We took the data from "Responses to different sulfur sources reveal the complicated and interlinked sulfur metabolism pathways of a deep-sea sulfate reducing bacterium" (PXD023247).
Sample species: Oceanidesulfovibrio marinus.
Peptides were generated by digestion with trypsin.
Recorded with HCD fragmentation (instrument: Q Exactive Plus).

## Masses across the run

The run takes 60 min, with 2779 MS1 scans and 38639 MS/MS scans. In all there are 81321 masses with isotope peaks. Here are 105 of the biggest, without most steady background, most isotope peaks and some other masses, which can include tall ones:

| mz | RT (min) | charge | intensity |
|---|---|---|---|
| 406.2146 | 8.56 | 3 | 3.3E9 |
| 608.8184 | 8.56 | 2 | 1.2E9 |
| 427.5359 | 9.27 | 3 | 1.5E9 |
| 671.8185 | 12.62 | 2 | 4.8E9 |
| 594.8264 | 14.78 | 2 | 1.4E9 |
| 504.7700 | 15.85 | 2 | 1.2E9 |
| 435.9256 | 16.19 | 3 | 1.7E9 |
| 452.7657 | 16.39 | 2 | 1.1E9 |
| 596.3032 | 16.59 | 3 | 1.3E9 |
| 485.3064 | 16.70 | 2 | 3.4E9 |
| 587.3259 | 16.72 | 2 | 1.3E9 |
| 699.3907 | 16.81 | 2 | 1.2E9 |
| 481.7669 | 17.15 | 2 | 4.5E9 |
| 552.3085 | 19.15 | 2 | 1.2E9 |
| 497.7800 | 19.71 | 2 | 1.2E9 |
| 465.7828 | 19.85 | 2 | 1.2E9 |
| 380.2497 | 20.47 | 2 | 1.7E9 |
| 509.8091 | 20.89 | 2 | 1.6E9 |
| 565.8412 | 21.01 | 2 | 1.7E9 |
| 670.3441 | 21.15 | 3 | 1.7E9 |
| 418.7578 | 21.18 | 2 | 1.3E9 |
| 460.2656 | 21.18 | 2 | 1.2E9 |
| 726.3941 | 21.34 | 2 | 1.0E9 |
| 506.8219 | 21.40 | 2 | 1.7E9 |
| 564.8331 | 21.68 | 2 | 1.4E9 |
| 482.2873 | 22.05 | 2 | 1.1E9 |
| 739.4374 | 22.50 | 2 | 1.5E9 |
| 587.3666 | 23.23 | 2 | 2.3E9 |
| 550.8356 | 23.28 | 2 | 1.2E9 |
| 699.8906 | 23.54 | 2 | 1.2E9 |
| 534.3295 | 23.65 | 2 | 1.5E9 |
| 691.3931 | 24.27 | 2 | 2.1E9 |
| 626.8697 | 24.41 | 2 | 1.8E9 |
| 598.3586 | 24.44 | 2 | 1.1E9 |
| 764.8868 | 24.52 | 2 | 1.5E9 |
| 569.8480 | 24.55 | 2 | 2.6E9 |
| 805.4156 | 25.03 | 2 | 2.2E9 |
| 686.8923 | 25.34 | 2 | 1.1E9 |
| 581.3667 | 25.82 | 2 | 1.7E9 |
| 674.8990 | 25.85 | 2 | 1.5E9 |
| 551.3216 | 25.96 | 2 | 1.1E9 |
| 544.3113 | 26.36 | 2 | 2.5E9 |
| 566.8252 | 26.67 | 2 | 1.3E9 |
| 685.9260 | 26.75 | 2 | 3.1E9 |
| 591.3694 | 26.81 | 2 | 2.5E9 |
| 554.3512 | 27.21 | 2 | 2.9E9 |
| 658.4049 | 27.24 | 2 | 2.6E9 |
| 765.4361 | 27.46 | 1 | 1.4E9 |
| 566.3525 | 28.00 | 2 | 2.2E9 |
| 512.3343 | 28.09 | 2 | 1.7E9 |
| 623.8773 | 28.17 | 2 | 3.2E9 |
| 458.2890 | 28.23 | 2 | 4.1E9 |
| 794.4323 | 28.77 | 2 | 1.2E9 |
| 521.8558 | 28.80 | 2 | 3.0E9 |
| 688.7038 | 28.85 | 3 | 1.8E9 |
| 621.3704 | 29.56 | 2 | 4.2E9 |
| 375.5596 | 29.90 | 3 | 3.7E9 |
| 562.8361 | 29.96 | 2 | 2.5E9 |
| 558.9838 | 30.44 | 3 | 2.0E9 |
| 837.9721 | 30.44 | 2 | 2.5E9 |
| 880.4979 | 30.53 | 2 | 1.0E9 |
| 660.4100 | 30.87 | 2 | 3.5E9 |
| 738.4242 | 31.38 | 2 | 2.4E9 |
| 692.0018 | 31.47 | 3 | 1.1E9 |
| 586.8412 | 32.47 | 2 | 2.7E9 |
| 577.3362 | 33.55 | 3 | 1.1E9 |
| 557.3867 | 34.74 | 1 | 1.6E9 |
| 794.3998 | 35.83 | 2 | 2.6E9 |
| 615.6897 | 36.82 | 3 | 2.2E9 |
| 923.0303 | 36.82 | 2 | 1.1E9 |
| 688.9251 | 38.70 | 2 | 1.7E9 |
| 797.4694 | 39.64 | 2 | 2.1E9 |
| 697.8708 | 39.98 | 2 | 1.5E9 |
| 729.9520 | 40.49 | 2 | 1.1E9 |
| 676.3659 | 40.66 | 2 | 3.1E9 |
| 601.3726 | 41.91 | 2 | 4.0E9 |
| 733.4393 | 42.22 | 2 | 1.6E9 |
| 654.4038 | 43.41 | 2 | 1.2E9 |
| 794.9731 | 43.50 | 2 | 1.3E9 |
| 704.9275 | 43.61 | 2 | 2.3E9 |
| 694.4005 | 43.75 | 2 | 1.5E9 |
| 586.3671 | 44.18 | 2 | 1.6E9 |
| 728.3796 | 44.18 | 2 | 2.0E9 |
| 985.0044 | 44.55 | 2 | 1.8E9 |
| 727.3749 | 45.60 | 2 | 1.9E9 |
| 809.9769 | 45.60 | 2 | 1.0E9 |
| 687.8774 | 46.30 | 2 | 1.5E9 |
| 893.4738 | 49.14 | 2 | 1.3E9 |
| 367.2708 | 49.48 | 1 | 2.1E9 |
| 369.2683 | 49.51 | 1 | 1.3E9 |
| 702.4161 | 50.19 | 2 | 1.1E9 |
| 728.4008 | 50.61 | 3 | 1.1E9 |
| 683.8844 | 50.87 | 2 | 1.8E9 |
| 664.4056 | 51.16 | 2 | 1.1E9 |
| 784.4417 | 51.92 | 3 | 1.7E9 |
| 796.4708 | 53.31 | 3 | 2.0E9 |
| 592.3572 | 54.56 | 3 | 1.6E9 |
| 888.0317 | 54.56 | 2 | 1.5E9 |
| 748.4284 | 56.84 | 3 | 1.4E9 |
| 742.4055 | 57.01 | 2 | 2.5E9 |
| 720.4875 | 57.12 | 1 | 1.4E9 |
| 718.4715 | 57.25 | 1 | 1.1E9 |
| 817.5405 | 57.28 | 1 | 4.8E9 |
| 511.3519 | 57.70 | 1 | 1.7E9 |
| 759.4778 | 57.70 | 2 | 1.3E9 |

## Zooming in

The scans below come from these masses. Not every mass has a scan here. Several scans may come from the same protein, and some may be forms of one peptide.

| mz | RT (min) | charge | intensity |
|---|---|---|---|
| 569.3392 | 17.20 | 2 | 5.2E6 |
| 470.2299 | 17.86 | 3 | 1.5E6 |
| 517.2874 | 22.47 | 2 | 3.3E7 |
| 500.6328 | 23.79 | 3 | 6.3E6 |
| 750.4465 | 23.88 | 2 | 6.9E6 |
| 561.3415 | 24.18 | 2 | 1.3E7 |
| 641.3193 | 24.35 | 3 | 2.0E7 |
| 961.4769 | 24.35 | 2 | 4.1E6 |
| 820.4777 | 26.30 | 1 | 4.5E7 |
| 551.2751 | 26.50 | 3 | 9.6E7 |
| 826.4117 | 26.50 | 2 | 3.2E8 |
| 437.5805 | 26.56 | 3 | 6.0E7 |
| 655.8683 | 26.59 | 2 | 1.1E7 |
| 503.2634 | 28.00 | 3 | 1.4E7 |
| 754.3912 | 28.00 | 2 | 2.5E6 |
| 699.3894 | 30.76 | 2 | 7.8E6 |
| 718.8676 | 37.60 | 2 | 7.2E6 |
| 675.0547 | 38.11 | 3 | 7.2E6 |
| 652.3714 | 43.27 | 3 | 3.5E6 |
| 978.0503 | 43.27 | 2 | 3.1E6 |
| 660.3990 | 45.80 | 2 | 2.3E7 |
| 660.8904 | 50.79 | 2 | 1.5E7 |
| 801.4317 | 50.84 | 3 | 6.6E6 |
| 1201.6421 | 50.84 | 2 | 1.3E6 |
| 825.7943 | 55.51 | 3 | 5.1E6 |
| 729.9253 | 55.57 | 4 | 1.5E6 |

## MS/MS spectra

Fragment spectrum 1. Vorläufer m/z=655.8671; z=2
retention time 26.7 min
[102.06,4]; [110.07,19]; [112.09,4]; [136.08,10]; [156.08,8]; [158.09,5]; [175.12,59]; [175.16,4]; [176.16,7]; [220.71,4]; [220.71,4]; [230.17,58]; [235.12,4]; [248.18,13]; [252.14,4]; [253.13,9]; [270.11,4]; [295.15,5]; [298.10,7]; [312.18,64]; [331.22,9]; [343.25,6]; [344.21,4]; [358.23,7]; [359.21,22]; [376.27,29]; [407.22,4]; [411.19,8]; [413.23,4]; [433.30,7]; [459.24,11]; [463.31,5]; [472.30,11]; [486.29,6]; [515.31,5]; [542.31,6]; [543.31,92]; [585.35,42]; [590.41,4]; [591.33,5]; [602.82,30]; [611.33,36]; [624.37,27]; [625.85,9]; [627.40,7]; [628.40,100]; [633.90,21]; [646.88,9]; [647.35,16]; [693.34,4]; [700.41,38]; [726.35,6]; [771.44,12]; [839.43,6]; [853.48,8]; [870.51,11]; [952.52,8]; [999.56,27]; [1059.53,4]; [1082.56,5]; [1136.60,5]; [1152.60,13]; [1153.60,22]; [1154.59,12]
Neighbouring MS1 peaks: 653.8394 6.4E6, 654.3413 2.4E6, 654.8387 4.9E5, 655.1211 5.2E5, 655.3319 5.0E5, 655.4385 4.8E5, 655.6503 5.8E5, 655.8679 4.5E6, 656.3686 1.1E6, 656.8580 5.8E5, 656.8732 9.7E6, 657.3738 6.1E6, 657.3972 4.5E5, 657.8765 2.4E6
Candidates:
1) (tmt)-EIIDAVEHR | 99%
Protein: 4-hydroxy-3-methylbut-2-enyl diphosphate reductase (ispH, A0ABX6NL49)
Assignments:
  102.06 immonium E
  110.07 immonium H
  112.09 immonium R-NH3
  158.09 y(1)-NH3
  175.12 y(1)
  230.17 cleaved tag
  295.15 y(2)-NH3
  312.18 y(2)
  331.22 a(1)
  359.21 b(1)
  472.30 b(2)
  611.33 y(5)
  647.35 precursor-NH3^2
  700.41 b(4)
  726.35 y(6)
  771.44 b(5)
  839.43 y(7)
  870.51 b(6)
  952.52 y(8)
  999.56 b(7)

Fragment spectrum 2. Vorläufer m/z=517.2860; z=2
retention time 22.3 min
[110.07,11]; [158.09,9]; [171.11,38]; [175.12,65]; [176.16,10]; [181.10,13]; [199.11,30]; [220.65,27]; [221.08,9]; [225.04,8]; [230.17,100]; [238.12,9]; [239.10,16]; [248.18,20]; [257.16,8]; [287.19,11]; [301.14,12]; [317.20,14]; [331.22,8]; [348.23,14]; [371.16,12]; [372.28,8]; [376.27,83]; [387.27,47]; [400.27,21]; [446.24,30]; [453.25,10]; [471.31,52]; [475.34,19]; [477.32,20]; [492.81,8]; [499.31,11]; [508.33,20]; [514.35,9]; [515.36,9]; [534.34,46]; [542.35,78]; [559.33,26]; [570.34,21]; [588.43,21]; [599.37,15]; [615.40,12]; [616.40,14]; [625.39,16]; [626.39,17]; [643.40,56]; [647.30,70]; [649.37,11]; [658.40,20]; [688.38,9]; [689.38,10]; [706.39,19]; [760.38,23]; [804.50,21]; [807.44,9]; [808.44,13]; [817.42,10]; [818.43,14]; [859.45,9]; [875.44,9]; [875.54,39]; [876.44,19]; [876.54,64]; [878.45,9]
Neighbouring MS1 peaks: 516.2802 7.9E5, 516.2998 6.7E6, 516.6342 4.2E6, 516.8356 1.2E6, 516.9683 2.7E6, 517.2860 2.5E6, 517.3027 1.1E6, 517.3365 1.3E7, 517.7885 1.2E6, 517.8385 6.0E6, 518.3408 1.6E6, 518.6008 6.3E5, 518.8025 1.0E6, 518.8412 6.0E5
Candidates:
1) (tmt)-GMNDLVR | 90%
Protein: Nucleoid-associated protein DQK91_10165 (DQK91_10165, A0A6P1ZI40)
Assignments:
  158.09 y(1)-NH3
  175.12 y(1)
  230.17 cleaved tag
  257.16 y(2)-NH3
  287.19 b(1)
  387.27 y(3)
  647.30 b(4)
  760.38 b(5)
  859.45 b(6)
Another precursor seems to contribute: (tmt)-GLAATPTGDGTK(tmt), charge 3, m/z 516.30; its peaks: y(1) 376.27, b(2) 400.27, b(3) 471.31, y(2) 477.32, y(3) 534.34, b(4) 542.35, b(5) 643.40, y(4) 649.37, y(5) 706.39, y(6) 807.44

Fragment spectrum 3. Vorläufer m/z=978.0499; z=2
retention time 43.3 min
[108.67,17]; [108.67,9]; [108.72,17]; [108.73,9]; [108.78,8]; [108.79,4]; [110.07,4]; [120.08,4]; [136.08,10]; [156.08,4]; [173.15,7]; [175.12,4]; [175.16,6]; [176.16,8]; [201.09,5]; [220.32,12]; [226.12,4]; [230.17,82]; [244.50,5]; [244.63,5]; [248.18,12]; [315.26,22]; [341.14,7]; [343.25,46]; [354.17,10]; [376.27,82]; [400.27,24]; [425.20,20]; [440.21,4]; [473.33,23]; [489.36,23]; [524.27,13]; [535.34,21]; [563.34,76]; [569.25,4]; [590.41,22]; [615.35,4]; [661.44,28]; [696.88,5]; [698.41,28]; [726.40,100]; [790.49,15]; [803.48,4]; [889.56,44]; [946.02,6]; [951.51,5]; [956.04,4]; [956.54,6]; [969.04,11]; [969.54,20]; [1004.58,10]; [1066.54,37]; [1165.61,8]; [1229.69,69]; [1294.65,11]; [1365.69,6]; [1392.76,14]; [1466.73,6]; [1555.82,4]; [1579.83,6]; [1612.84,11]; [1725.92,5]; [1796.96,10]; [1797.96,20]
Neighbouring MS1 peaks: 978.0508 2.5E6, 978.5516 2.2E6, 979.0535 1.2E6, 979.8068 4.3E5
Candidates:
1) (tmt)-LGYYPQDVEATIK(tmt) | 99%
Protein: GAF domain-containing protein (DQK91_06340, A0A6P1ZLT8)
Assignments:
  136.08 immonium Y
  201.09 internal EA
  226.12 internal PQ
  230.17 cleaved tag
  315.26 a(1)
  341.14 internal PQD
  343.25 b(1)
  376.27 y(1)
  400.27 b(2)
  440.21 internal PQDV
  489.36 y(2)
  535.34 a(3)
  563.34 b(3)
  569.25 internal PQDVE
  590.41 y(3)
  615.35 y(9)^2
  661.44 y(4)
  696.88 y(10)^2
  698.41 a(4)
  726.40 b(4)
  790.49 y(5)
  889.56 y(6)
  951.51 b(6)
  969.04 precursor-H2O^2
  969.54 precursor-H2O^2 iso1
  1004.58 y(7)
  1066.54 b(7)
  1165.61 b(8)
  1229.69 y(9)
  1294.65 b(9)
  1365.69 b(10)
  1392.76 y(10)
  1466.73 b(11)
  1555.82 y(11)
  1579.83 b(12)
  1612.84 y(12)

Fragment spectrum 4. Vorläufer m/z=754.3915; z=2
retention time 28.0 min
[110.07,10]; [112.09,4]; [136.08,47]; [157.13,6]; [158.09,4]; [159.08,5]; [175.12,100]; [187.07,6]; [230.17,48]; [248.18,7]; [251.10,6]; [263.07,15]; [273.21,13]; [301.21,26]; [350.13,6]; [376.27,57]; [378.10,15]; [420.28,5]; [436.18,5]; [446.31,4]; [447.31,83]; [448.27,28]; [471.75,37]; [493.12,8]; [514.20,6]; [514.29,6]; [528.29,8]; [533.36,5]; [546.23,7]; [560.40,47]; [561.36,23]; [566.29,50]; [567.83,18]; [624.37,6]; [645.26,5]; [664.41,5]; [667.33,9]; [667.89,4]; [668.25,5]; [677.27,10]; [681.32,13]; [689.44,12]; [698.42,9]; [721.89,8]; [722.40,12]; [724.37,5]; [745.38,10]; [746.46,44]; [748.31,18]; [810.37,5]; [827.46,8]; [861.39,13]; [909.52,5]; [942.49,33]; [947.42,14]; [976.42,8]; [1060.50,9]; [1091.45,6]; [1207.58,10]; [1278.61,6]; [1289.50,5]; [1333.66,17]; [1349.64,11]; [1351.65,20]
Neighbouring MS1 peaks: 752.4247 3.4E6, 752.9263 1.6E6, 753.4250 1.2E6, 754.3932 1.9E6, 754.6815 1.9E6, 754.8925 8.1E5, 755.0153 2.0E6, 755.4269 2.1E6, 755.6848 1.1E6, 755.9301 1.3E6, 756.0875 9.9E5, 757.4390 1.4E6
Candidates:
1) (tmt)-AFIHEDIYDR | 99%
Protein: Aldehyde dehydrogenase (E8L03_11520, A0ABX6NFZ2)
Assignments:
  110.07 immonium H
  112.09 immonium R-NH3
  136.08 immonium Y
  158.09 y(1)-NH3
  175.12 y(1)
  230.17 cleaved tag
  273.21 a(1)
  301.21 b(1)
  420.28 a(2)
  436.18 y(3)-NH3
  448.27 b(2)
  471.75 b(6)^2
  528.29 b(7)^2
  533.36 a(3)
  561.36 b(3)
  566.29 y(4)
  667.33 b(9)^2
  681.32 y(5)
  698.42 b(4)
  745.38 precursor-H2O^2
  810.37 y(6)
  827.46 b(5)
  942.49 b(6)
  947.42 y(7)
  1060.50 y(8)
  1207.58 y(9)
  1333.66 b(9)

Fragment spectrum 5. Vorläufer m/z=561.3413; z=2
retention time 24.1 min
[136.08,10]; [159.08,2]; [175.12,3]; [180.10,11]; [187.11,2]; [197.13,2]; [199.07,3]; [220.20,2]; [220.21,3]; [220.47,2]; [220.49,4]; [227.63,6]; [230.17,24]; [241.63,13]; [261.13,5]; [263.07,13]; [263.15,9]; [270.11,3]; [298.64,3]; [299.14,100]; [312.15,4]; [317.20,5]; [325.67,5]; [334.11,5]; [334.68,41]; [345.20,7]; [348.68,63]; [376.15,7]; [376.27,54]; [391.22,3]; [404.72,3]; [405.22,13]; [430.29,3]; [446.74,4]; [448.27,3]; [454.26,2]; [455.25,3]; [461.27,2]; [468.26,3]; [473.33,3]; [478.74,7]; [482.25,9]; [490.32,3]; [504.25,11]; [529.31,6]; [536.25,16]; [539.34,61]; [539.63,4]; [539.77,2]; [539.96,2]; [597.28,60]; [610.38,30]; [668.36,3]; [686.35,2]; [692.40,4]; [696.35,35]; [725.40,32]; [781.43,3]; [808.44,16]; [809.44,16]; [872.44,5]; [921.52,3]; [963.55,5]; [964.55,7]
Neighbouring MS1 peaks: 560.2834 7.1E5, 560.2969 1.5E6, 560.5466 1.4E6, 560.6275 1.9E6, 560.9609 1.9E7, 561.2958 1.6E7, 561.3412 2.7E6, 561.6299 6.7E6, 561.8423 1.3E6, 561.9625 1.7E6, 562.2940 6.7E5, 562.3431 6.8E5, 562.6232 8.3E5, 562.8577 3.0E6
Candidates: unidentified

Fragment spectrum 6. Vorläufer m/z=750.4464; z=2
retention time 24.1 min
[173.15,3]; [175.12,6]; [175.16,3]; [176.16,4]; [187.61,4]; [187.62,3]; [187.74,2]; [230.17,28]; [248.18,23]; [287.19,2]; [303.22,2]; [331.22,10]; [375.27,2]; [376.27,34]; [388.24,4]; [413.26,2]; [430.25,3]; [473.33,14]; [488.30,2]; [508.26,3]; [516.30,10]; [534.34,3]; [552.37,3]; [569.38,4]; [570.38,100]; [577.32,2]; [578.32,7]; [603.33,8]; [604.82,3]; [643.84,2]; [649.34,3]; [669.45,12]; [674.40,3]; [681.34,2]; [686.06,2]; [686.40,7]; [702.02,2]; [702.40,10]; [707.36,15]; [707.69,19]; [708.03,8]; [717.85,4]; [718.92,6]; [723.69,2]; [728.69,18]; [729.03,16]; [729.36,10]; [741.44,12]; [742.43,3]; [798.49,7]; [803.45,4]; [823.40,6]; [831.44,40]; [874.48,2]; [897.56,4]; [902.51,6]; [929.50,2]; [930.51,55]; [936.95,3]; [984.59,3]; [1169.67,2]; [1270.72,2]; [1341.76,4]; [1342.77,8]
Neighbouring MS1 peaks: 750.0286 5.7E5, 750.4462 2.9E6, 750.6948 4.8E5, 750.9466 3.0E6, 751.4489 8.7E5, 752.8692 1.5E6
Candidates:
1) (tmt)-TGQSVEVPPK(tmt) | 99%
Protein: Integration host factor subunit beta (DQK91_09890, A0A6P1ZHT3)
Assignments:
  230.17 cleaved tag
  303.22 a(1)
  331.22 b(1)
  376.27 y(1)
  388.24 b(2)
  473.33 y(2)
  488.30 a(3)
  516.30 b(3)
  552.37 y(3)-H2O
  570.38 y(3)
  603.33 b(4)
  669.45 y(4)
  674.40 a(5)
  702.40 b(5)
  741.44 precursor-H2O^2
  798.49 y(5)
  803.45 a(6)
  831.44 b(6)
  897.56 y(6)
  902.51 a(7)
  930.51 b(7)
  984.59 y(7)
  1169.67 y(9)

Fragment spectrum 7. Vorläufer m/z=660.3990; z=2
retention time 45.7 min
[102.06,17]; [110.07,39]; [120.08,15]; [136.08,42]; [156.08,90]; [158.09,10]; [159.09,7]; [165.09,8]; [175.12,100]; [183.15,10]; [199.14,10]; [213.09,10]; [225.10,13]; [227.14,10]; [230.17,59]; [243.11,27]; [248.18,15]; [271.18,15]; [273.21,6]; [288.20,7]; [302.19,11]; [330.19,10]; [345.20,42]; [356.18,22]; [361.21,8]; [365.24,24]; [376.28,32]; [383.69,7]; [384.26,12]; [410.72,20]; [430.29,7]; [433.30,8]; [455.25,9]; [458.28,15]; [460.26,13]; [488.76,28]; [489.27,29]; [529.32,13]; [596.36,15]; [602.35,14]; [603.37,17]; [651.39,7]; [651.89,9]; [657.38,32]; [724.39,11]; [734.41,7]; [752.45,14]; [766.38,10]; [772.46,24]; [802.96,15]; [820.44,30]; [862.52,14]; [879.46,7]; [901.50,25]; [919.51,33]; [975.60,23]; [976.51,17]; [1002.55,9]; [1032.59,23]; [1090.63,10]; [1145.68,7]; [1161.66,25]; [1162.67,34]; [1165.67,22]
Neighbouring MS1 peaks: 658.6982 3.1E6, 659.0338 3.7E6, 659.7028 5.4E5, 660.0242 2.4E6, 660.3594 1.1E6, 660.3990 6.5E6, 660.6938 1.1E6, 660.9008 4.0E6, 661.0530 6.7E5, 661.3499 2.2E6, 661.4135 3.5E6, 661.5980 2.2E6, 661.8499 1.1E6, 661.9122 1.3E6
Candidates:
1) (tmt)-DLAQYVLIR | 99%
Protein: Polyprenyl synthetase family protein (DQK91_11910, A0A6P1ZGW4)
Assignments:
  136.08 immonium Y
  158.09 y(1)-NH3
  175.12 y(1)
  230.17 cleaved tag
  271.18 y(2)-NH3
  288.20 y(2)
  345.20 b(1)
  384.26 y(3)-NH3
  430.29 a(2)
  458.28 b(2)
  529.32 b(3)
  651.39 precursor-H2O^2
  651.89 precursor-NH3^2
  657.38 b(4)
  820.44 b(5)
  862.52 y(7)
  901.50 b(6)-H2O
  919.51 b(6)
  975.60 y(8)
  1032.59 b(7)
  1145.68 b(8)

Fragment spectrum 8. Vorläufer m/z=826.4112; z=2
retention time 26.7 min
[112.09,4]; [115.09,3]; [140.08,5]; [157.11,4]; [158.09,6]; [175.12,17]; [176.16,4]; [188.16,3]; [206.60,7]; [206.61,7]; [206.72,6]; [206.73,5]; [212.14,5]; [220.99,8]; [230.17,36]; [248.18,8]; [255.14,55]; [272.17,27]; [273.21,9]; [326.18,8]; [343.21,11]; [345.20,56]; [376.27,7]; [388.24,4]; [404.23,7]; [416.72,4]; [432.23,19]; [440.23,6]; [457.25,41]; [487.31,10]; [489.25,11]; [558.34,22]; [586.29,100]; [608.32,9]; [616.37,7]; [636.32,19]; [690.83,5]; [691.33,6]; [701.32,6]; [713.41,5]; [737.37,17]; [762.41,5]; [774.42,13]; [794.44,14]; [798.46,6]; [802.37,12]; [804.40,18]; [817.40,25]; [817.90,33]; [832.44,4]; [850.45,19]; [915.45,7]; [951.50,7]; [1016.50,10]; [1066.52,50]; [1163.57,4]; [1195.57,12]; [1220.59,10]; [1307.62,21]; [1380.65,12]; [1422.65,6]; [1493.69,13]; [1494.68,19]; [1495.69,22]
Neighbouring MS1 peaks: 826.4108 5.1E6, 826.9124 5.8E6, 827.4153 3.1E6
Candidates:
1) (tmt)-DSGFTITDENAPR | 99%
Protein: 3-oxoacyl-[acyl-carrier-protein] synthase 2 (fabF, A0ABX6NFX6)
Assignments:
  112.09 immonium R-NH3
  157.11 y(1)-H2O
  158.09 y(1)-NH3
  175.12 y(1)
  230.17 cleaved tag
  255.14 y(2)-NH3
  272.17 y(2)
  326.18 y(3)-NH3
  343.21 y(3)
  345.20 b(1)
  404.23 a(2)
  432.23 b(2)
  440.23 y(4)-NH3
  457.25 y(4)
  489.25 b(3)
  586.29 y(5)
  608.32 a(4)
  636.32 b(4)
  701.32 y(6)
  737.37 b(5)
  802.37 y(7)
  817.40 precursor-H2O^2
  817.90 precursor-NH3^2
  832.44 b(6)-H2O
  850.45 b(6)
  915.45 y(8)
  951.50 b(7)
  1016.50 y(9)
  1066.52 b(8)
  1163.57 y(10)
  1195.57 b(9)
  1220.59 y(11)
  1307.62 y(12)
  1380.65 b(11)

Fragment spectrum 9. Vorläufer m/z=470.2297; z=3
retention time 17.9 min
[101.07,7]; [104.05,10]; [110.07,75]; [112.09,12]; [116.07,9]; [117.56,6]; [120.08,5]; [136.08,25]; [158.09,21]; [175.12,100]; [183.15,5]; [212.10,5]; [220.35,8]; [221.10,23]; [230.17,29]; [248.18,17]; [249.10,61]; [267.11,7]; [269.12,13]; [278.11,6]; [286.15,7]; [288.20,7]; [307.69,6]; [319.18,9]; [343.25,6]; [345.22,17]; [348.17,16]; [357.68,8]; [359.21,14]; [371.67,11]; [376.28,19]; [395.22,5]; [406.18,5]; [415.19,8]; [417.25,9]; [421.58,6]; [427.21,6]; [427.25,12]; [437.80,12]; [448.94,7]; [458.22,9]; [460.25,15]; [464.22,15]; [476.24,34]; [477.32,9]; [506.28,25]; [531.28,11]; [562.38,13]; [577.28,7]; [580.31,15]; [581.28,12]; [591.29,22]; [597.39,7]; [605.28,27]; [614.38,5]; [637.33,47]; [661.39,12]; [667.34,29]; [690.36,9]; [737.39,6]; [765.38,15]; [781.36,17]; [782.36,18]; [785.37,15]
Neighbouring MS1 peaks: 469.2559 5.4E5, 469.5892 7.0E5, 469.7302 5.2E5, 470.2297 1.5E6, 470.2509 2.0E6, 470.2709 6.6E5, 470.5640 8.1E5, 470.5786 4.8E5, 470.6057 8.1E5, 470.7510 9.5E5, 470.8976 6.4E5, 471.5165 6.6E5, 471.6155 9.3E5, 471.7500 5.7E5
Candidates:
1) (tmt)-MDEHSYLER | 99%
Protein: GAF domain-containing protein (DQK91_06340, A0A6P1ZLT8)
Assignments:
  104.05 immonium M
  110.07 immonium H
  112.09 immonium R-NH3
  136.08 immonium Y
  158.09 y(1)-NH3
  175.12 y(1)
  230.17 cleaved tag
  286.15 y(2)-H2O
  371.67 b(4)^2
  406.18 b(5)-H2O^2
  415.19 b(5)^2
  417.25 y(3)
  464.22 precursor-H2O^3
  476.24 b(2)
  577.28 a(3)
  580.31 y(4)
  605.28 b(3)
  667.34 y(5)

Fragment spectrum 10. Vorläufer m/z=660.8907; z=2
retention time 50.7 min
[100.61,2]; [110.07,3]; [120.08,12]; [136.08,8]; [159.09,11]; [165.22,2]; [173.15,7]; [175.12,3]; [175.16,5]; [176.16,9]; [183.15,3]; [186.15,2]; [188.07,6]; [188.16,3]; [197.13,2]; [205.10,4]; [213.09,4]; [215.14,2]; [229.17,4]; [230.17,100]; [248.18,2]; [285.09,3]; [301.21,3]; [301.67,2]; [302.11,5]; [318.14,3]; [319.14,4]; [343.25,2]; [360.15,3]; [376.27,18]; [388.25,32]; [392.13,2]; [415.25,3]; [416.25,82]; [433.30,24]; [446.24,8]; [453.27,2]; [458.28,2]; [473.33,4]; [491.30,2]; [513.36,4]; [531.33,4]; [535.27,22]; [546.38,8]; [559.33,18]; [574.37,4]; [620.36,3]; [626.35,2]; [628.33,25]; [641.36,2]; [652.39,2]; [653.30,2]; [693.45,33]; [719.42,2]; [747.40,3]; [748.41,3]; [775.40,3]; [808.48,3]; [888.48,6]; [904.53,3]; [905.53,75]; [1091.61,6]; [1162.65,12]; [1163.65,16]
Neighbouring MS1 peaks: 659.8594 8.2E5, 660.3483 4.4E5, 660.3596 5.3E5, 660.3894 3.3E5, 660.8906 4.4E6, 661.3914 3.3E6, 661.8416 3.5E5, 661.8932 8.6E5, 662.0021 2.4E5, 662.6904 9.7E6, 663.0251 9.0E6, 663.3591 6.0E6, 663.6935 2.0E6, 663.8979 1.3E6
Candidates:
1) (tmt)-WPDFLGK(tmt) | 99%
Protein: GAF domain-containing protein (DQK91_06340, A0A6P1ZLT8)
Assignments:
  120.08 immonium F
  159.09 immonium W
  213.09 internal PD
  230.17 cleaved tag
  360.15 internal PDF
  376.27 y(1)
  388.25 a(1)
  416.25 b(1)
  433.30 y(2)
  453.27 y(6)^2
  546.38 y(3)
  628.33 b(3)
  693.45 y(4)
  747.40 a(4)
  775.40 b(4)
  808.48 y(5)
  888.48 b(5)
  905.53 y(6)

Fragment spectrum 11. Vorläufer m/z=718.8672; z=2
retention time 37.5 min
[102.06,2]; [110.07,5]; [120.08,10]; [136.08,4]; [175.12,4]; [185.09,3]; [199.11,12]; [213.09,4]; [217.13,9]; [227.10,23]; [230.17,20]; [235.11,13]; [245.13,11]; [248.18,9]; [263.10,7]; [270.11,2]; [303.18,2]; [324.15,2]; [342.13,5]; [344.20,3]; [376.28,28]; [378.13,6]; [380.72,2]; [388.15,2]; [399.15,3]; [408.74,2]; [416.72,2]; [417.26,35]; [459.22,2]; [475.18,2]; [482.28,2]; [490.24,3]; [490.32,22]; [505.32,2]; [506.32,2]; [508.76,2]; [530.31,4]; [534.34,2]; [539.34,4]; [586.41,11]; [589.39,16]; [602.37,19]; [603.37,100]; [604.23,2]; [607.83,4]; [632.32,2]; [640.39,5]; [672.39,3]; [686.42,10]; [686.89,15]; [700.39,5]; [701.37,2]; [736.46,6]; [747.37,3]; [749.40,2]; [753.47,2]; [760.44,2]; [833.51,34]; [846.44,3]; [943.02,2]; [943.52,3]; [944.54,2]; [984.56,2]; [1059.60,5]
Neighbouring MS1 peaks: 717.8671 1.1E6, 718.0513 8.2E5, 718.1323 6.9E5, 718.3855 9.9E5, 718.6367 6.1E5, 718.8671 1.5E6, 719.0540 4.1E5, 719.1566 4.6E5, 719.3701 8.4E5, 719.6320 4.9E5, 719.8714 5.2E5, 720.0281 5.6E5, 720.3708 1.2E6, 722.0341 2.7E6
Candidates:
1) DFDPEPFVNK(tmt) | 99%
Protein: 3-oxoacyl-[acyl-carrier-protein] synthase 2 (fabF, A0ABX6NFX6)
Assignments:
  102.06 immonium E
  120.08 immonium F
  230.17 cleaved tag
  235.11 a(2)
  263.10 b(2)
  324.15 internal PEP
  342.13 internal DPE
  344.20 internal PFV
  376.28 y(1)
  378.13 b(3)
  408.74 y(5)-NH3^2
  417.26 y(5)^2
  475.18 b(4)
  490.32 y(2)
  530.31 y(7)^2
  589.39 y(3)
  604.23 b(5)
  736.46 y(4)
  833.51 y(5)
  944.54 y(6)-H2O
  1059.60 y(7)

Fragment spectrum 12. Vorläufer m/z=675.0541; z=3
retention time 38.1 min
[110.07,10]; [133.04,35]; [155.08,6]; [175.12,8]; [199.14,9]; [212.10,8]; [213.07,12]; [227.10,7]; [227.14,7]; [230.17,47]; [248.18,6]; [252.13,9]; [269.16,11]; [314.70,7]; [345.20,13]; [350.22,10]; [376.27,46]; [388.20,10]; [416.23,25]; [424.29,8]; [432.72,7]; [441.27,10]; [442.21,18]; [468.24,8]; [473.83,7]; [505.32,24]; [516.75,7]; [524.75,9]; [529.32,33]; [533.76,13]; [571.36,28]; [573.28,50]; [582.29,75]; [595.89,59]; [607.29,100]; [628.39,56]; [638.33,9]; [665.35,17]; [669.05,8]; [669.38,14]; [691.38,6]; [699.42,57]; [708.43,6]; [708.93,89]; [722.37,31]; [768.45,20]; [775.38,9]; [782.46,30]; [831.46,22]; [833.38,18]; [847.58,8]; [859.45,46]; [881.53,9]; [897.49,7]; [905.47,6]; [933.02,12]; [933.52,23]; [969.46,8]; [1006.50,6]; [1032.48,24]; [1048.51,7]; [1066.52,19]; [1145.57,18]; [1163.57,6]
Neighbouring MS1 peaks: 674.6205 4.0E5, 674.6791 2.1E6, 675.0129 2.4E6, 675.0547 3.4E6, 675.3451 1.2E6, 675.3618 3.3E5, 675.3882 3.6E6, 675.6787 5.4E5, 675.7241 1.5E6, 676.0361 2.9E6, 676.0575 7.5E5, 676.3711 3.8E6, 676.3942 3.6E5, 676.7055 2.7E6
Candidates:
1) (tmt)-DFDPEPFVNK(tmt)K(tmt) | 99%
Protein: 3-oxoacyl-[acyl-carrier-protein] synthase 2 (fabF, A0ABX6NFX6)
Assignments:
  230.17 cleaved tag
  345.20 b(1)
  376.27 y(1)
  424.29 y(3)^2
  473.83 y(4)^2
  595.89 y(6)^2
  607.29 b(3)
  669.05 precursor-H2O^3
  669.38 precursor-NH3^3
  708.93 y(8)^2
  833.38 b(5)
  847.58 y(3)
Another precursor seems to contribute: (tmt)-ILDPNVLGAEHYQTAR, charge 3, m/z 676.04; its peaks: y(1) 175.12, b(3) 571.36, y(5) 638.33, y(6) 775.38, b(5) 782.46, b(6) 881.53, y(9) 1032.48, y(10) 1145.57

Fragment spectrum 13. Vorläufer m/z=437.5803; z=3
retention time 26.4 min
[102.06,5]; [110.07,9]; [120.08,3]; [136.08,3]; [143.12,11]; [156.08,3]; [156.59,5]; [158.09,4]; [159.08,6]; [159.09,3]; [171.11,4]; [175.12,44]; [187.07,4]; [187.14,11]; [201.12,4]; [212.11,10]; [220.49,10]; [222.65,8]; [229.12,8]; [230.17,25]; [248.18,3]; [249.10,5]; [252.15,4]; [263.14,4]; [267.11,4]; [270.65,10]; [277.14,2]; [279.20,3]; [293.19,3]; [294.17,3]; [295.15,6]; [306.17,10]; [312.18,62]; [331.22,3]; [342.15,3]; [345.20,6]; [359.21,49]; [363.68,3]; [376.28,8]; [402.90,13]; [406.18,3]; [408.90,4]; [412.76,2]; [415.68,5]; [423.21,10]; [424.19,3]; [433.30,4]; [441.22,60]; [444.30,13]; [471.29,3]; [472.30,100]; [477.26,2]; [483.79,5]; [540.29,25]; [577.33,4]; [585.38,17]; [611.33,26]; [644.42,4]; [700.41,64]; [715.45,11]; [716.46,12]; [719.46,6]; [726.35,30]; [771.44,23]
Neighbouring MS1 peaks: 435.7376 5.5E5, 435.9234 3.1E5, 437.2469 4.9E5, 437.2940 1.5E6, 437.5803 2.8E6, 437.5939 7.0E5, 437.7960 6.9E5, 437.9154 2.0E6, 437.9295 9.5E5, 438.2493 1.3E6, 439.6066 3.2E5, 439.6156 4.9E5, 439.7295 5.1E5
Same neutral mass as scan 1, at another charge and at about the same time. The peaks in common include that scan's b(1), b(2), b(4), b(5), y(1), y(2), y(5) and y(6).
Candidates:
1) (tmt)-EIIDAVEHR | 99%
Protein: 4-hydroxy-3-methylbut-2-enyl diphosphate reductase (ispH, A0ABX6NL49)
Assignments:
  102.06 immonium E
  110.07 immonium H
  143.12 internal AV-CO
  156.59 y(2)^2
  158.09 y(1)-NH3
  159.08 internal DA-CO
  171.11 internal AV
  175.12 y(1)
  187.07 internal DA
  201.12 internal ID-CO
  212.11 y(3)-H2O^2
  229.12 internal ID
  230.17 cleaved tag
  249.10 internal EH-H2O
  267.11 internal EH
  270.65 y(4)^2
  294.17 y(2)-H2O
  295.15 y(2)-NH3
  306.17 y(5)^2
  312.18 y(2)
  331.22 a(1)
  359.21 b(1)
  363.68 y(6)^2
  423.21 y(3)-H2O
  424.19 y(3)-NH3
  441.22 y(3)
  444.30 a(2)
  472.30 b(2)
  540.29 y(4)
  585.38 b(3)
  611.33 y(5)
  700.41 b(4)
  726.35 y(6)
  771.44 b(5)

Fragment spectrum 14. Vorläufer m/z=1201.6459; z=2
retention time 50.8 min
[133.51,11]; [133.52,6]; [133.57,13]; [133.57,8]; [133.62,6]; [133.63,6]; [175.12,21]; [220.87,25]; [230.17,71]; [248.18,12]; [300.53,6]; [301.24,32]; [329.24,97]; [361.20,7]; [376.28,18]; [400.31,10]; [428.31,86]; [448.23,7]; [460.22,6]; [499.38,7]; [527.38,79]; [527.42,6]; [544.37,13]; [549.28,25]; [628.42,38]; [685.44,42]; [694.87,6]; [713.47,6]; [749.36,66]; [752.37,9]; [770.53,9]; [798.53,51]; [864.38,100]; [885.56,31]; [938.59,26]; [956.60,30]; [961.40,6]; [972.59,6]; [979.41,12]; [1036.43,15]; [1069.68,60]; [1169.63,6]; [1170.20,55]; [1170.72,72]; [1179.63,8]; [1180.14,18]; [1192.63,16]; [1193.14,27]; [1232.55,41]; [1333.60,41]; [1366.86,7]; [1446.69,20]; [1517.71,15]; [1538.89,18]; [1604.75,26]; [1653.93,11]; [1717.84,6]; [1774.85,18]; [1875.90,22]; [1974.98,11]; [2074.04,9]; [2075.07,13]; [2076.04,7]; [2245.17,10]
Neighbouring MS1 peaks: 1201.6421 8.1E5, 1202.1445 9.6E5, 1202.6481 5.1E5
Candidates:
1) (tmt)-VVVTGLSAITPVGN(deam)DAETSWR | 99%
Protein: 3-oxoacyl-[acyl-carrier-protein] synthase 2 (fabF, A0ABX6NFX6)
Assignments:
  175.12 y(1)
  230.17 cleaved tag
  301.24 a(1)
  329.24 b(1)
  361.20 y(2)
  400.31 a(2)
  428.31 b(2)
  448.23 y(3)
  499.38 a(3)
  527.38 b(3)
  549.28 y(4)
  628.42 b(4)
  685.44 b(5)
  749.36 y(6)
  770.53 a(6)
  798.53 b(6)
  864.38 y(7)
  885.56 b(7)
  938.59 b(8)-H2O
  956.60 b(8)
  961.40 y(8)-H2O
  979.41 y(8)
  1036.43 y(9)
  1069.68 b(9)
  1170.72 b(10)
  1192.63 precursor-H2O^2
  1193.14 precursor-H2O^2 iso1
  1232.55 y(11)
  1333.60 y(12)
  1366.86 b(12)
  1446.69 y(13)
  1517.71 y(14)
  1538.89 b(14)
  1604.75 y(15)
  1653.93 b(15)
  1717.84 y(16)
  1774.85 y(17)
  1875.90 y(18)
  1974.98 y(19)
  2074.04 y(20)

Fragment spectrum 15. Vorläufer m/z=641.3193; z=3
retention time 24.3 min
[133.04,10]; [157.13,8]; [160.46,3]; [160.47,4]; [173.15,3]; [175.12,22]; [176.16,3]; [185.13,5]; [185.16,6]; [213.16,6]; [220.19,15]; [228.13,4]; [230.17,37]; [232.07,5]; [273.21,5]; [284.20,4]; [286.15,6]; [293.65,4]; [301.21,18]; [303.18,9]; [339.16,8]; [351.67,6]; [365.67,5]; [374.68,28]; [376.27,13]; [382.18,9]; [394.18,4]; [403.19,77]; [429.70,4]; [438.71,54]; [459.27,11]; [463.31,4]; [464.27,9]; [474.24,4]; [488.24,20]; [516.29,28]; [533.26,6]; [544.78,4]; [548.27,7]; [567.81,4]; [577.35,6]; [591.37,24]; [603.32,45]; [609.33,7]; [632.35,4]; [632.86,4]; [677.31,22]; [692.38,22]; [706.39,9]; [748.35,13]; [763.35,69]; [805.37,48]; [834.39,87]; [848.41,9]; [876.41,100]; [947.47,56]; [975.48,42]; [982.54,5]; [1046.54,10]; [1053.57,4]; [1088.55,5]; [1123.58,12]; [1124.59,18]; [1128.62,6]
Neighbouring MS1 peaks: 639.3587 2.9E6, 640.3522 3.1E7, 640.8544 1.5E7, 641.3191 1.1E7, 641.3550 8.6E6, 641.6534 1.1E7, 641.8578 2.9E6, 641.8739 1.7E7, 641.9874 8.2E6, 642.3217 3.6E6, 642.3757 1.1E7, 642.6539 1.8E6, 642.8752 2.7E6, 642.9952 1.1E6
Candidates:
1) (tmt)-ASC(cam)EAGAVLAC(cam)SGGVQR | 99%
Protein: Polyprenyl synthetase family protein (DQK91_11910, A0A6P1ZGW4)
Assignments:
  133.04 immonium C(cam)
  157.13 internal LA-CO
  175.12 y(1)
  185.13 internal LA
  185.16 internal VL-CO
  213.16 internal VL
  228.13 internal VQ
  230.17 cleaved tag
  232.07 internal AC(cam)
  273.21 a(1)
  284.20 internal AVL
  286.15 y(2)-NH3
  301.21 b(1)
  303.18 y(2)
  382.18 y(7)^2
  459.27 y(4)
  474.24 y(9)^2
  516.29 y(5)
  548.27 b(3)
  603.32 y(6)
  677.31 b(4)
  748.35 b(5)
  763.35 y(7)
  805.37 b(6)
  834.39 y(8)
  848.41 a(7)
  876.41 b(7)
  947.47 y(9)
  975.48 b(8)
  1046.54 y(10)
  1088.55 b(9)

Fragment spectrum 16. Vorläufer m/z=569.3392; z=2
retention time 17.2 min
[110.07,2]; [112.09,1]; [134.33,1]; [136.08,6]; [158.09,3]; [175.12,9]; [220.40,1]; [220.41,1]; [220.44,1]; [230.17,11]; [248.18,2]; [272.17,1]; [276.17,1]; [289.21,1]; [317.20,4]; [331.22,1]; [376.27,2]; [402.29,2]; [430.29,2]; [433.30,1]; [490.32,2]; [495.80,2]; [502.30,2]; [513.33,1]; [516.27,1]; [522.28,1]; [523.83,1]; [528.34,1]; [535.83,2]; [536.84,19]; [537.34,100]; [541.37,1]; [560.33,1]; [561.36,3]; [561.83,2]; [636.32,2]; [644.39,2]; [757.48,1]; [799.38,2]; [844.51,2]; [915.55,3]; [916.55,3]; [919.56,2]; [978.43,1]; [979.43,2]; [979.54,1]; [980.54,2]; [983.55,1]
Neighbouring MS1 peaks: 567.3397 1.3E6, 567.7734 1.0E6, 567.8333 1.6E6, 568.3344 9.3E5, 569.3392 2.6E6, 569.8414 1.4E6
Candidates:
1) (tmt)-SLM(ox)AGGK(tmt) | 90%
Protein: Polyprenyl synthetase family protein (DQK91_11910, A0A6P1ZGW4)
Assignments:
  230.17 cleaved tag
  289.21 a(1)
  317.20 b(1)
  376.27 y(1)
  402.29 a(2)
  430.29 b(2)
  433.30 y(2)
  490.32 y(3)
  513.33 b(3)-CH4SO
  537.34 precursor-CH4SO^2
  560.33 precursor-H2O^2
  561.36 y(4)
  644.39 y(5)-CH4SO
  757.48 y(6)-CH4SO

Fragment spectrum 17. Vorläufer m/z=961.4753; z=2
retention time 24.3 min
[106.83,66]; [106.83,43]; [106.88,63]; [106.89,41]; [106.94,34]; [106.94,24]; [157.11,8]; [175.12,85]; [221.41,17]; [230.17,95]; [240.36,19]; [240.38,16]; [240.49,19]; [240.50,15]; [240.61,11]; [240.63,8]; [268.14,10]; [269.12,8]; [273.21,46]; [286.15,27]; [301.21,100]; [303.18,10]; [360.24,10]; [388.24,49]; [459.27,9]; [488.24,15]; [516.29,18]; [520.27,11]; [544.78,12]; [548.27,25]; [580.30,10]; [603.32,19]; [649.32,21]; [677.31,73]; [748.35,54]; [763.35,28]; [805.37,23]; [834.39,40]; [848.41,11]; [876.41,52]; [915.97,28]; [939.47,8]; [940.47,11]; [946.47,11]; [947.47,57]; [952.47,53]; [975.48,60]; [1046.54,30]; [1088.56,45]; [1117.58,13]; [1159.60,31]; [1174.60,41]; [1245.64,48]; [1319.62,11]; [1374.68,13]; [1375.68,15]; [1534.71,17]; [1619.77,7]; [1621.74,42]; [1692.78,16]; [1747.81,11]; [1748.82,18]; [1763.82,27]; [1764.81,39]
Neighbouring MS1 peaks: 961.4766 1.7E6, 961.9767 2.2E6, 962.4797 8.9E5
The same neutral mass as scan 15, in a different charge state and at about the same time. The peaks in common include scan 15's y(2), y(4), y(5), y(6), y(7), y(8), y(9) and y(10).
Candidates:
1) (tmt)-ASC(cam)EAGAVLAC(cam)SGGVQR | 99%
Protein: Polyprenyl synthetase family protein (DQK91_11910, A0A6P1ZGW4)
Assignments:
  157.11 y(1)-H2O
  175.12 y(1)
  230.17 cleaved tag
  273.21 a(1)
  286.15 y(2)-NH3
  301.21 b(1)
  303.18 y(2)
  360.24 a(2)
  388.24 b(2)
  459.27 y(4)
  516.29 y(5)
  520.27 a(3)
  548.27 b(3)
  603.32 y(6)
  649.32 a(4)
  677.31 b(4)
  748.35 b(5)
  763.35 y(7)
  805.37 b(6)
  834.39 y(8)
  848.41 a(7)
  876.41 b(7)
  947.47 y(9)
  952.47 precursor-H2O^2
  975.48 b(8)
  1046.54 y(10)
  1088.56 b(9)
  1117.58 y(11)
  1159.60 b(10)
  1174.60 y(12)
  1245.64 y(13)
  1319.62 b(11)
  1374.68 y(14)
  1375.68 y(14) iso1
  1534.71 y(15)
  1619.77 b(15)
  1621.74 y(16)
  1747.81 b(16)
  1748.82 b(16) iso1

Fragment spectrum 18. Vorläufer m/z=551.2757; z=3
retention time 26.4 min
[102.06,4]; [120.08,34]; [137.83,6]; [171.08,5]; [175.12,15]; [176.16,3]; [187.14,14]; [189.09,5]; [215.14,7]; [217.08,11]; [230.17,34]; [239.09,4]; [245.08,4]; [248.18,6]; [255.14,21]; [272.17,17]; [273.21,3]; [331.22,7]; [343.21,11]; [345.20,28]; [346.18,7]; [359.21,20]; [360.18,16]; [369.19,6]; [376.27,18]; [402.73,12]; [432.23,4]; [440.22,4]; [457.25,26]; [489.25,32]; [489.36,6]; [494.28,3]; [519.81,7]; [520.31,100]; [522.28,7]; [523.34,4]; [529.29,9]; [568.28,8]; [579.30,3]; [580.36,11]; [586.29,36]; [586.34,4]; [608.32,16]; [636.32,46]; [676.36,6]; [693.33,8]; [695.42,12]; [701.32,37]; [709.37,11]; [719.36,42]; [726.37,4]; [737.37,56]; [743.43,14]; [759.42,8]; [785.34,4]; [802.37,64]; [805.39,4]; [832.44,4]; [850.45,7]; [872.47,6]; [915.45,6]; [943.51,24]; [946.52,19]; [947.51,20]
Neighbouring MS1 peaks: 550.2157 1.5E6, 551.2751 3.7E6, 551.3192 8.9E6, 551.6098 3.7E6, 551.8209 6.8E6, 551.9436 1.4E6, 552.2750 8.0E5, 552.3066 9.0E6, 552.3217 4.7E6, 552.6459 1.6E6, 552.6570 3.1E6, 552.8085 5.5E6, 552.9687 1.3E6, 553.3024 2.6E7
Same neutral mass as scan 8, at another charge and at about the same time. The peaks in common include scan 8's y(1), y(2), y(3), y(4), y(5), y(6), y(7) and y(8).
Candidates:
1) (tmt)-DSGFTITDENAPR | 99%
Protein: 3-oxoacyl-[acyl-carrier-protein] synthase 2 (fabF, A0ABX6NFX6)
Assignments:
  102.06 immonium E
  120.08 immonium F
  175.12 y(1)
  187.14 internal TI-CO
  189.09 internal TD-CO
  215.14 internal TI
  217.08 internal TD
  230.17 cleaved tag
  245.08 internal DE
  255.14 y(2)-NH3
  272.17 y(2)
  343.21 y(3)
  345.20 b(1)
  432.23 b(2)
  440.22 y(4)-NH3
  457.25 y(4)
  489.25 b(3)
  568.28 y(5)-H2O
  586.29 y(5)
  608.32 a(4)
  636.32 b(4)
  701.32 y(6)
  709.37 a(5)
  719.36 b(5)-H2O
  737.37 b(5)
  785.34 y(7)-NH3
  802.37 y(7)
  832.44 b(6)-H2O
  850.45 b(6)
  915.45 y(8)

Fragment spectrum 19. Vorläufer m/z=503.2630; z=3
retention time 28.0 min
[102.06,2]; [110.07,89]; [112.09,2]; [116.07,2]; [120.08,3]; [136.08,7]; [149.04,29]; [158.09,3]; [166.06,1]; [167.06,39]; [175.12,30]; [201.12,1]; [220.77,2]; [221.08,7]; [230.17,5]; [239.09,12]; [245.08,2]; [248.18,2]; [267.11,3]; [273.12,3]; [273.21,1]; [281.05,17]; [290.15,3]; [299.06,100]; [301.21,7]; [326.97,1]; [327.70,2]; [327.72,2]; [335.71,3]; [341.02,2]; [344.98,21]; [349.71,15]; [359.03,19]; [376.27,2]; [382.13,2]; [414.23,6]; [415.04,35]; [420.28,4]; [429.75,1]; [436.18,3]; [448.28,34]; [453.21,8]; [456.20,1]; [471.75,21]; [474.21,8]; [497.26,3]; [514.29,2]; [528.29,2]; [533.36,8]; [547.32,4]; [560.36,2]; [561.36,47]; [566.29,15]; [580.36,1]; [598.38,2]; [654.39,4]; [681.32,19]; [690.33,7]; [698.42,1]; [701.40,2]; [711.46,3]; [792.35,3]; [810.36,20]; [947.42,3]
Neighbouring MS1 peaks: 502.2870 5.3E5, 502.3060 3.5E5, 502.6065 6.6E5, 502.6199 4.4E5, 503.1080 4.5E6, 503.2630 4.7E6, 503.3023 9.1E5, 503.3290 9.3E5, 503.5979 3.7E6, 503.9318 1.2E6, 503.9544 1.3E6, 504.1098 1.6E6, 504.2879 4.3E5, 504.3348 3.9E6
Same neutral mass as scan 4, in a different charge state and at about the same time. The peaks in common include that scan's b(4), b(6)^2, b(7)^2, y(1), y(4), y(5), y(6) and y(7).
Candidates:
1) (tmt)-AFIHEDIYDR | 99%
Protein: Aldehyde dehydrogenase (E8L03_11520, A0ABX6NFZ2)
Assignments:
  102.06 immonium E
  110.07 immonium H
  112.09 immonium R-NH3
  120.08 immonium F
  136.08 immonium Y
  158.09 y(1)-NH3
  175.12 y(1)
  230.17 cleaved tag
  245.08 internal ED
  267.11 internal HE
  273.12 y(2)-NH3
  273.21 a(1)
  290.15 y(2)
  301.21 b(1)
  349.71 b(4)^2
  382.13 internal HED
  414.23 b(5)^2
  420.28 a(2)
  436.18 y(3)-NH3
  448.28 b(2)
  453.21 y(3)
  471.75 b(6)^2
  474.21 y(7)^2
  497.26 precursor-H2O^3
  528.29 b(7)^2
  533.36 a(3)
  561.36 b(3)
  566.29 y(4)
  681.32 y(5)
  698.42 b(4)
  792.35 y(6)-H2O
  810.36 y(6)
  947.42 y(7)

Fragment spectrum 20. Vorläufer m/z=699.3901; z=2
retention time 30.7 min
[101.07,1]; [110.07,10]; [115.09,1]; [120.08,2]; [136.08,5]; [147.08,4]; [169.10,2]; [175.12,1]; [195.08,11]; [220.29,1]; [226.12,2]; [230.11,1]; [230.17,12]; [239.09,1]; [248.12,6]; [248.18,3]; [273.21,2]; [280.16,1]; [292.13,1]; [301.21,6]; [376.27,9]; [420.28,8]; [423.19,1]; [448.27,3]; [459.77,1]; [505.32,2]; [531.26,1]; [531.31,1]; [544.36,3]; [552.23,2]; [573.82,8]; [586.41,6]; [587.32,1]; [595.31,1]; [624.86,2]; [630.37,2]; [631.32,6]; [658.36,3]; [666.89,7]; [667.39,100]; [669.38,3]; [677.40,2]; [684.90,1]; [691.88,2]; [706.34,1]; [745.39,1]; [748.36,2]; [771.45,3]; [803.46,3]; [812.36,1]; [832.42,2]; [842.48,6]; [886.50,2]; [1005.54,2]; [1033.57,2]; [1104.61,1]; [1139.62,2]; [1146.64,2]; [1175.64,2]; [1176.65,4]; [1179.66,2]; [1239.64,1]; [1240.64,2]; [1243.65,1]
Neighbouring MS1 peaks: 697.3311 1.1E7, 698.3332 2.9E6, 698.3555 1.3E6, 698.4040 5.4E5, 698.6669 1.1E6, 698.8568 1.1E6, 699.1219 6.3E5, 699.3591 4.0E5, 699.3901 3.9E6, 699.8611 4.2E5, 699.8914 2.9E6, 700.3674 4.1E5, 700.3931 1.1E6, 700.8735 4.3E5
Candidates:
1) (tmt)-AFM(ox)GC(cam)PLK(tmt) | 90%
Protein: GAF domain-containing protein (DQK91_06340, A0A6P1ZLT8)
Assignments:
  120.08 immonium F
  230.17 cleaved tag
  273.21 a(1)
  301.21 b(1)
  376.27 y(1)
  420.28 a(2)
  448.27 b(2)
  531.31 b(3)-CH4SO
  586.41 y(3)
  595.31 b(3)
  667.39 precursor-CH4SO^2
  748.36 b(5)-CH4SO
  803.46 y(5)
  812.36 b(5)
  886.50 y(6)-CH4SO
  1033.57 y(7)-CH4SO

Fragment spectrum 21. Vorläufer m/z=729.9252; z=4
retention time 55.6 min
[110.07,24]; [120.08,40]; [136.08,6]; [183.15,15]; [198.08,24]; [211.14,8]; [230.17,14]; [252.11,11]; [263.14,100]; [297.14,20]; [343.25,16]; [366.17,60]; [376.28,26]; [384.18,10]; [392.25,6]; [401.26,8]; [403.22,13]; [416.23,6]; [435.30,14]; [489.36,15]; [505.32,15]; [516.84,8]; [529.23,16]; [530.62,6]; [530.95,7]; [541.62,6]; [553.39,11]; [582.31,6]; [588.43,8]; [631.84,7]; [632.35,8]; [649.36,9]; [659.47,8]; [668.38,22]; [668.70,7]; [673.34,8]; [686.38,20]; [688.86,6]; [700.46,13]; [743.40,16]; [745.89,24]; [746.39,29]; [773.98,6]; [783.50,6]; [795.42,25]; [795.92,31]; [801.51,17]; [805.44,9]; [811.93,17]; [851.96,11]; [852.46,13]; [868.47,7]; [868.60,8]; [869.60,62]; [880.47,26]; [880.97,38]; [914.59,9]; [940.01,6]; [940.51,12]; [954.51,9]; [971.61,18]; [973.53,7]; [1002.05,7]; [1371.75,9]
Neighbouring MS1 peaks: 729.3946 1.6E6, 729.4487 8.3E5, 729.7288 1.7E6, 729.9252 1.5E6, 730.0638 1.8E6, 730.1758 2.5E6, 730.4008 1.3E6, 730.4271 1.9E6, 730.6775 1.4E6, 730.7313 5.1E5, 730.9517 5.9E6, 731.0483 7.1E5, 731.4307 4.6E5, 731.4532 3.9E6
Candidates:
1) (tmt)-LPLFTLGPIIHNPQVLEHYEK(tmt) | 99%
Protein: 4-hydroxy-3-methylbut-2-enyl diphosphate reductase (ispH, A0ABX6NL49)
Assignments:
  110.07 immonium H
  120.08 immonium F
  136.08 immonium Y
  230.17 cleaved tag
  343.25 b(1)
  376.28 y(1)
  403.22 y(4)^2
  505.32 y(2)
  541.62 y(11)^3
  553.39 b(3)
  649.36 y(14)^3
  668.38 y(3)
  686.38 y(9)^2
  700.46 b(4)
  743.40 y(10)^2
  783.50 b(5)-H2O
  801.51 b(5)
  805.44 y(4)
  811.93 y(11)^2
  868.47 y(12)^2
  914.59 b(6)
  971.61 b(7)
  973.53 y(14)^2
  1002.05 y(15)^2
  1371.75 y(9)

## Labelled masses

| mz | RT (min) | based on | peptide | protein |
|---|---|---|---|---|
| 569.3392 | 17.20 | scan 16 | (tmt)-SLM(ox)AGGK(tmt) | Polyprenyl synthetase family protein (A0A6P1ZGW4) |
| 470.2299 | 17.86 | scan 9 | (tmt)-MDEHSYLER | GAF domain-containing protein (A0A6P1ZLT8) |
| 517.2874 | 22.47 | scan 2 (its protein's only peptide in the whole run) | (tmt)-GMNDLVR | Nucleoid-associated protein DQK91_10165 (A0A6P1ZI40) (rests on one peptide) |
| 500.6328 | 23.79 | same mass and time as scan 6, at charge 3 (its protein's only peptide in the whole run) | (tmt)-TGQSVEVPPK(tmt) | Integration host factor subunit beta (A0A6P1ZHT3) (rests on one peptide) |
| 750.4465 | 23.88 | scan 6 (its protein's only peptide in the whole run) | (tmt)-TGQSVEVPPK(tmt) | Integration host factor subunit beta (A0A6P1ZHT3) (rests on one peptide) |
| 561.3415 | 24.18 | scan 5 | no label | - |
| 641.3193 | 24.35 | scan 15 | (tmt)-ASC(cam)EAGAVLAC(cam)SGGVQR | Polyprenyl synthetase family protein (A0A6P1ZGW4) |
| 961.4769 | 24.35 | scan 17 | (tmt)-ASC(cam)EAGAVLAC(cam)SGGVQR | Polyprenyl synthetase family protein (A0A6P1ZGW4) |
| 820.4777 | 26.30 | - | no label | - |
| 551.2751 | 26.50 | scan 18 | (tmt)-DSGFTITDENAPR | fabF |
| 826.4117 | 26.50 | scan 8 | (tmt)-DSGFTITDENAPR | fabF |
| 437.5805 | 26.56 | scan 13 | (tmt)-EIIDAVEHR | ispH |
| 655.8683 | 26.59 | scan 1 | (tmt)-EIIDAVEHR | ispH |
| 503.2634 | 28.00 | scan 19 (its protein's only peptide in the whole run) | (tmt)-AFIHEDIYDR | Aldehyde dehydrogenase (A0ABX6NFZ2) (rests on one peptide) |
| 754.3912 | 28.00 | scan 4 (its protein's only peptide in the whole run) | (tmt)-AFIHEDIYDR | Aldehyde dehydrogenase (A0ABX6NFZ2) (rests on one peptide) |
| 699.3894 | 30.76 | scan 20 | (tmt)-AFM(ox)GC(cam)PLK(tmt) | GAF domain-containing protein (A0A6P1ZLT8) |
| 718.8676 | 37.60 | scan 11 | DFDPEPFVNK(tmt) | fabF |
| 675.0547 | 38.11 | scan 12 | (tmt)-DFDPEPFVNK(tmt)K(tmt) | fabF |
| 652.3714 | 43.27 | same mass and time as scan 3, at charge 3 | (tmt)-LGYYPQDVEATIK(tmt) | GAF domain-containing protein (A0A6P1ZLT8) |
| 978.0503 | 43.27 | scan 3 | (tmt)-LGYYPQDVEATIK(tmt) | GAF domain-containing protein (A0A6P1ZLT8) |
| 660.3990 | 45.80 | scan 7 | (tmt)-DLAQYVLIR | Polyprenyl synthetase family protein (A0A6P1ZGW4) |
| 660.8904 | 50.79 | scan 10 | (tmt)-WPDFLGK(tmt) | GAF domain-containing protein (A0A6P1ZLT8) |
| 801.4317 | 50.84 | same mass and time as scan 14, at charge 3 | (tmt)-VVVTGLSAITPVGN(deam)DAETSWR | fabF |
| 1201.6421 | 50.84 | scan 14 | (tmt)-VVVTGLSAITPVGN(deam)DAETSWR | fabF |
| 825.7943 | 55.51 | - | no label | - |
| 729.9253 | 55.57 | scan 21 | (tmt)-LPLFTLGPIIHNPQVLEHYEK(tmt) | ispH |

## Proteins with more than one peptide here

- Scans 1, 13 and 21: 2 peptides of 4-hydroxy-3-methylbut-2-enyl diphosphate reductase (ispH, A0ABX6NL49). These scans cover residues 19-39 and 260-268 of its 272 residues.
- Scans 3, 9, 10 and 20: 4 peptides of GAF domain-containing protein (DQK91_06340, A0A6P1ZLT8). These scans cover residues 1-9, 82-102 and 169-175 of its 343 residues.
- Scans 7, 15, 16 and 17: 3 peptides of Polyprenyl synthetase family protein (DQK91_11910, A0A6P1ZGW4). These scans cover residues 44-50, 197-213 and 298-306 of its 308 residues.
- Scans 8, 11, 12, 14 and 18: 4 peptides of 3-oxoacyl-[acyl-carrier-protein] synthase 2 (fabF, A0ABX6NFX6). These scans cover residues 5-25, 55-65 and 87-99 of its 413 residues.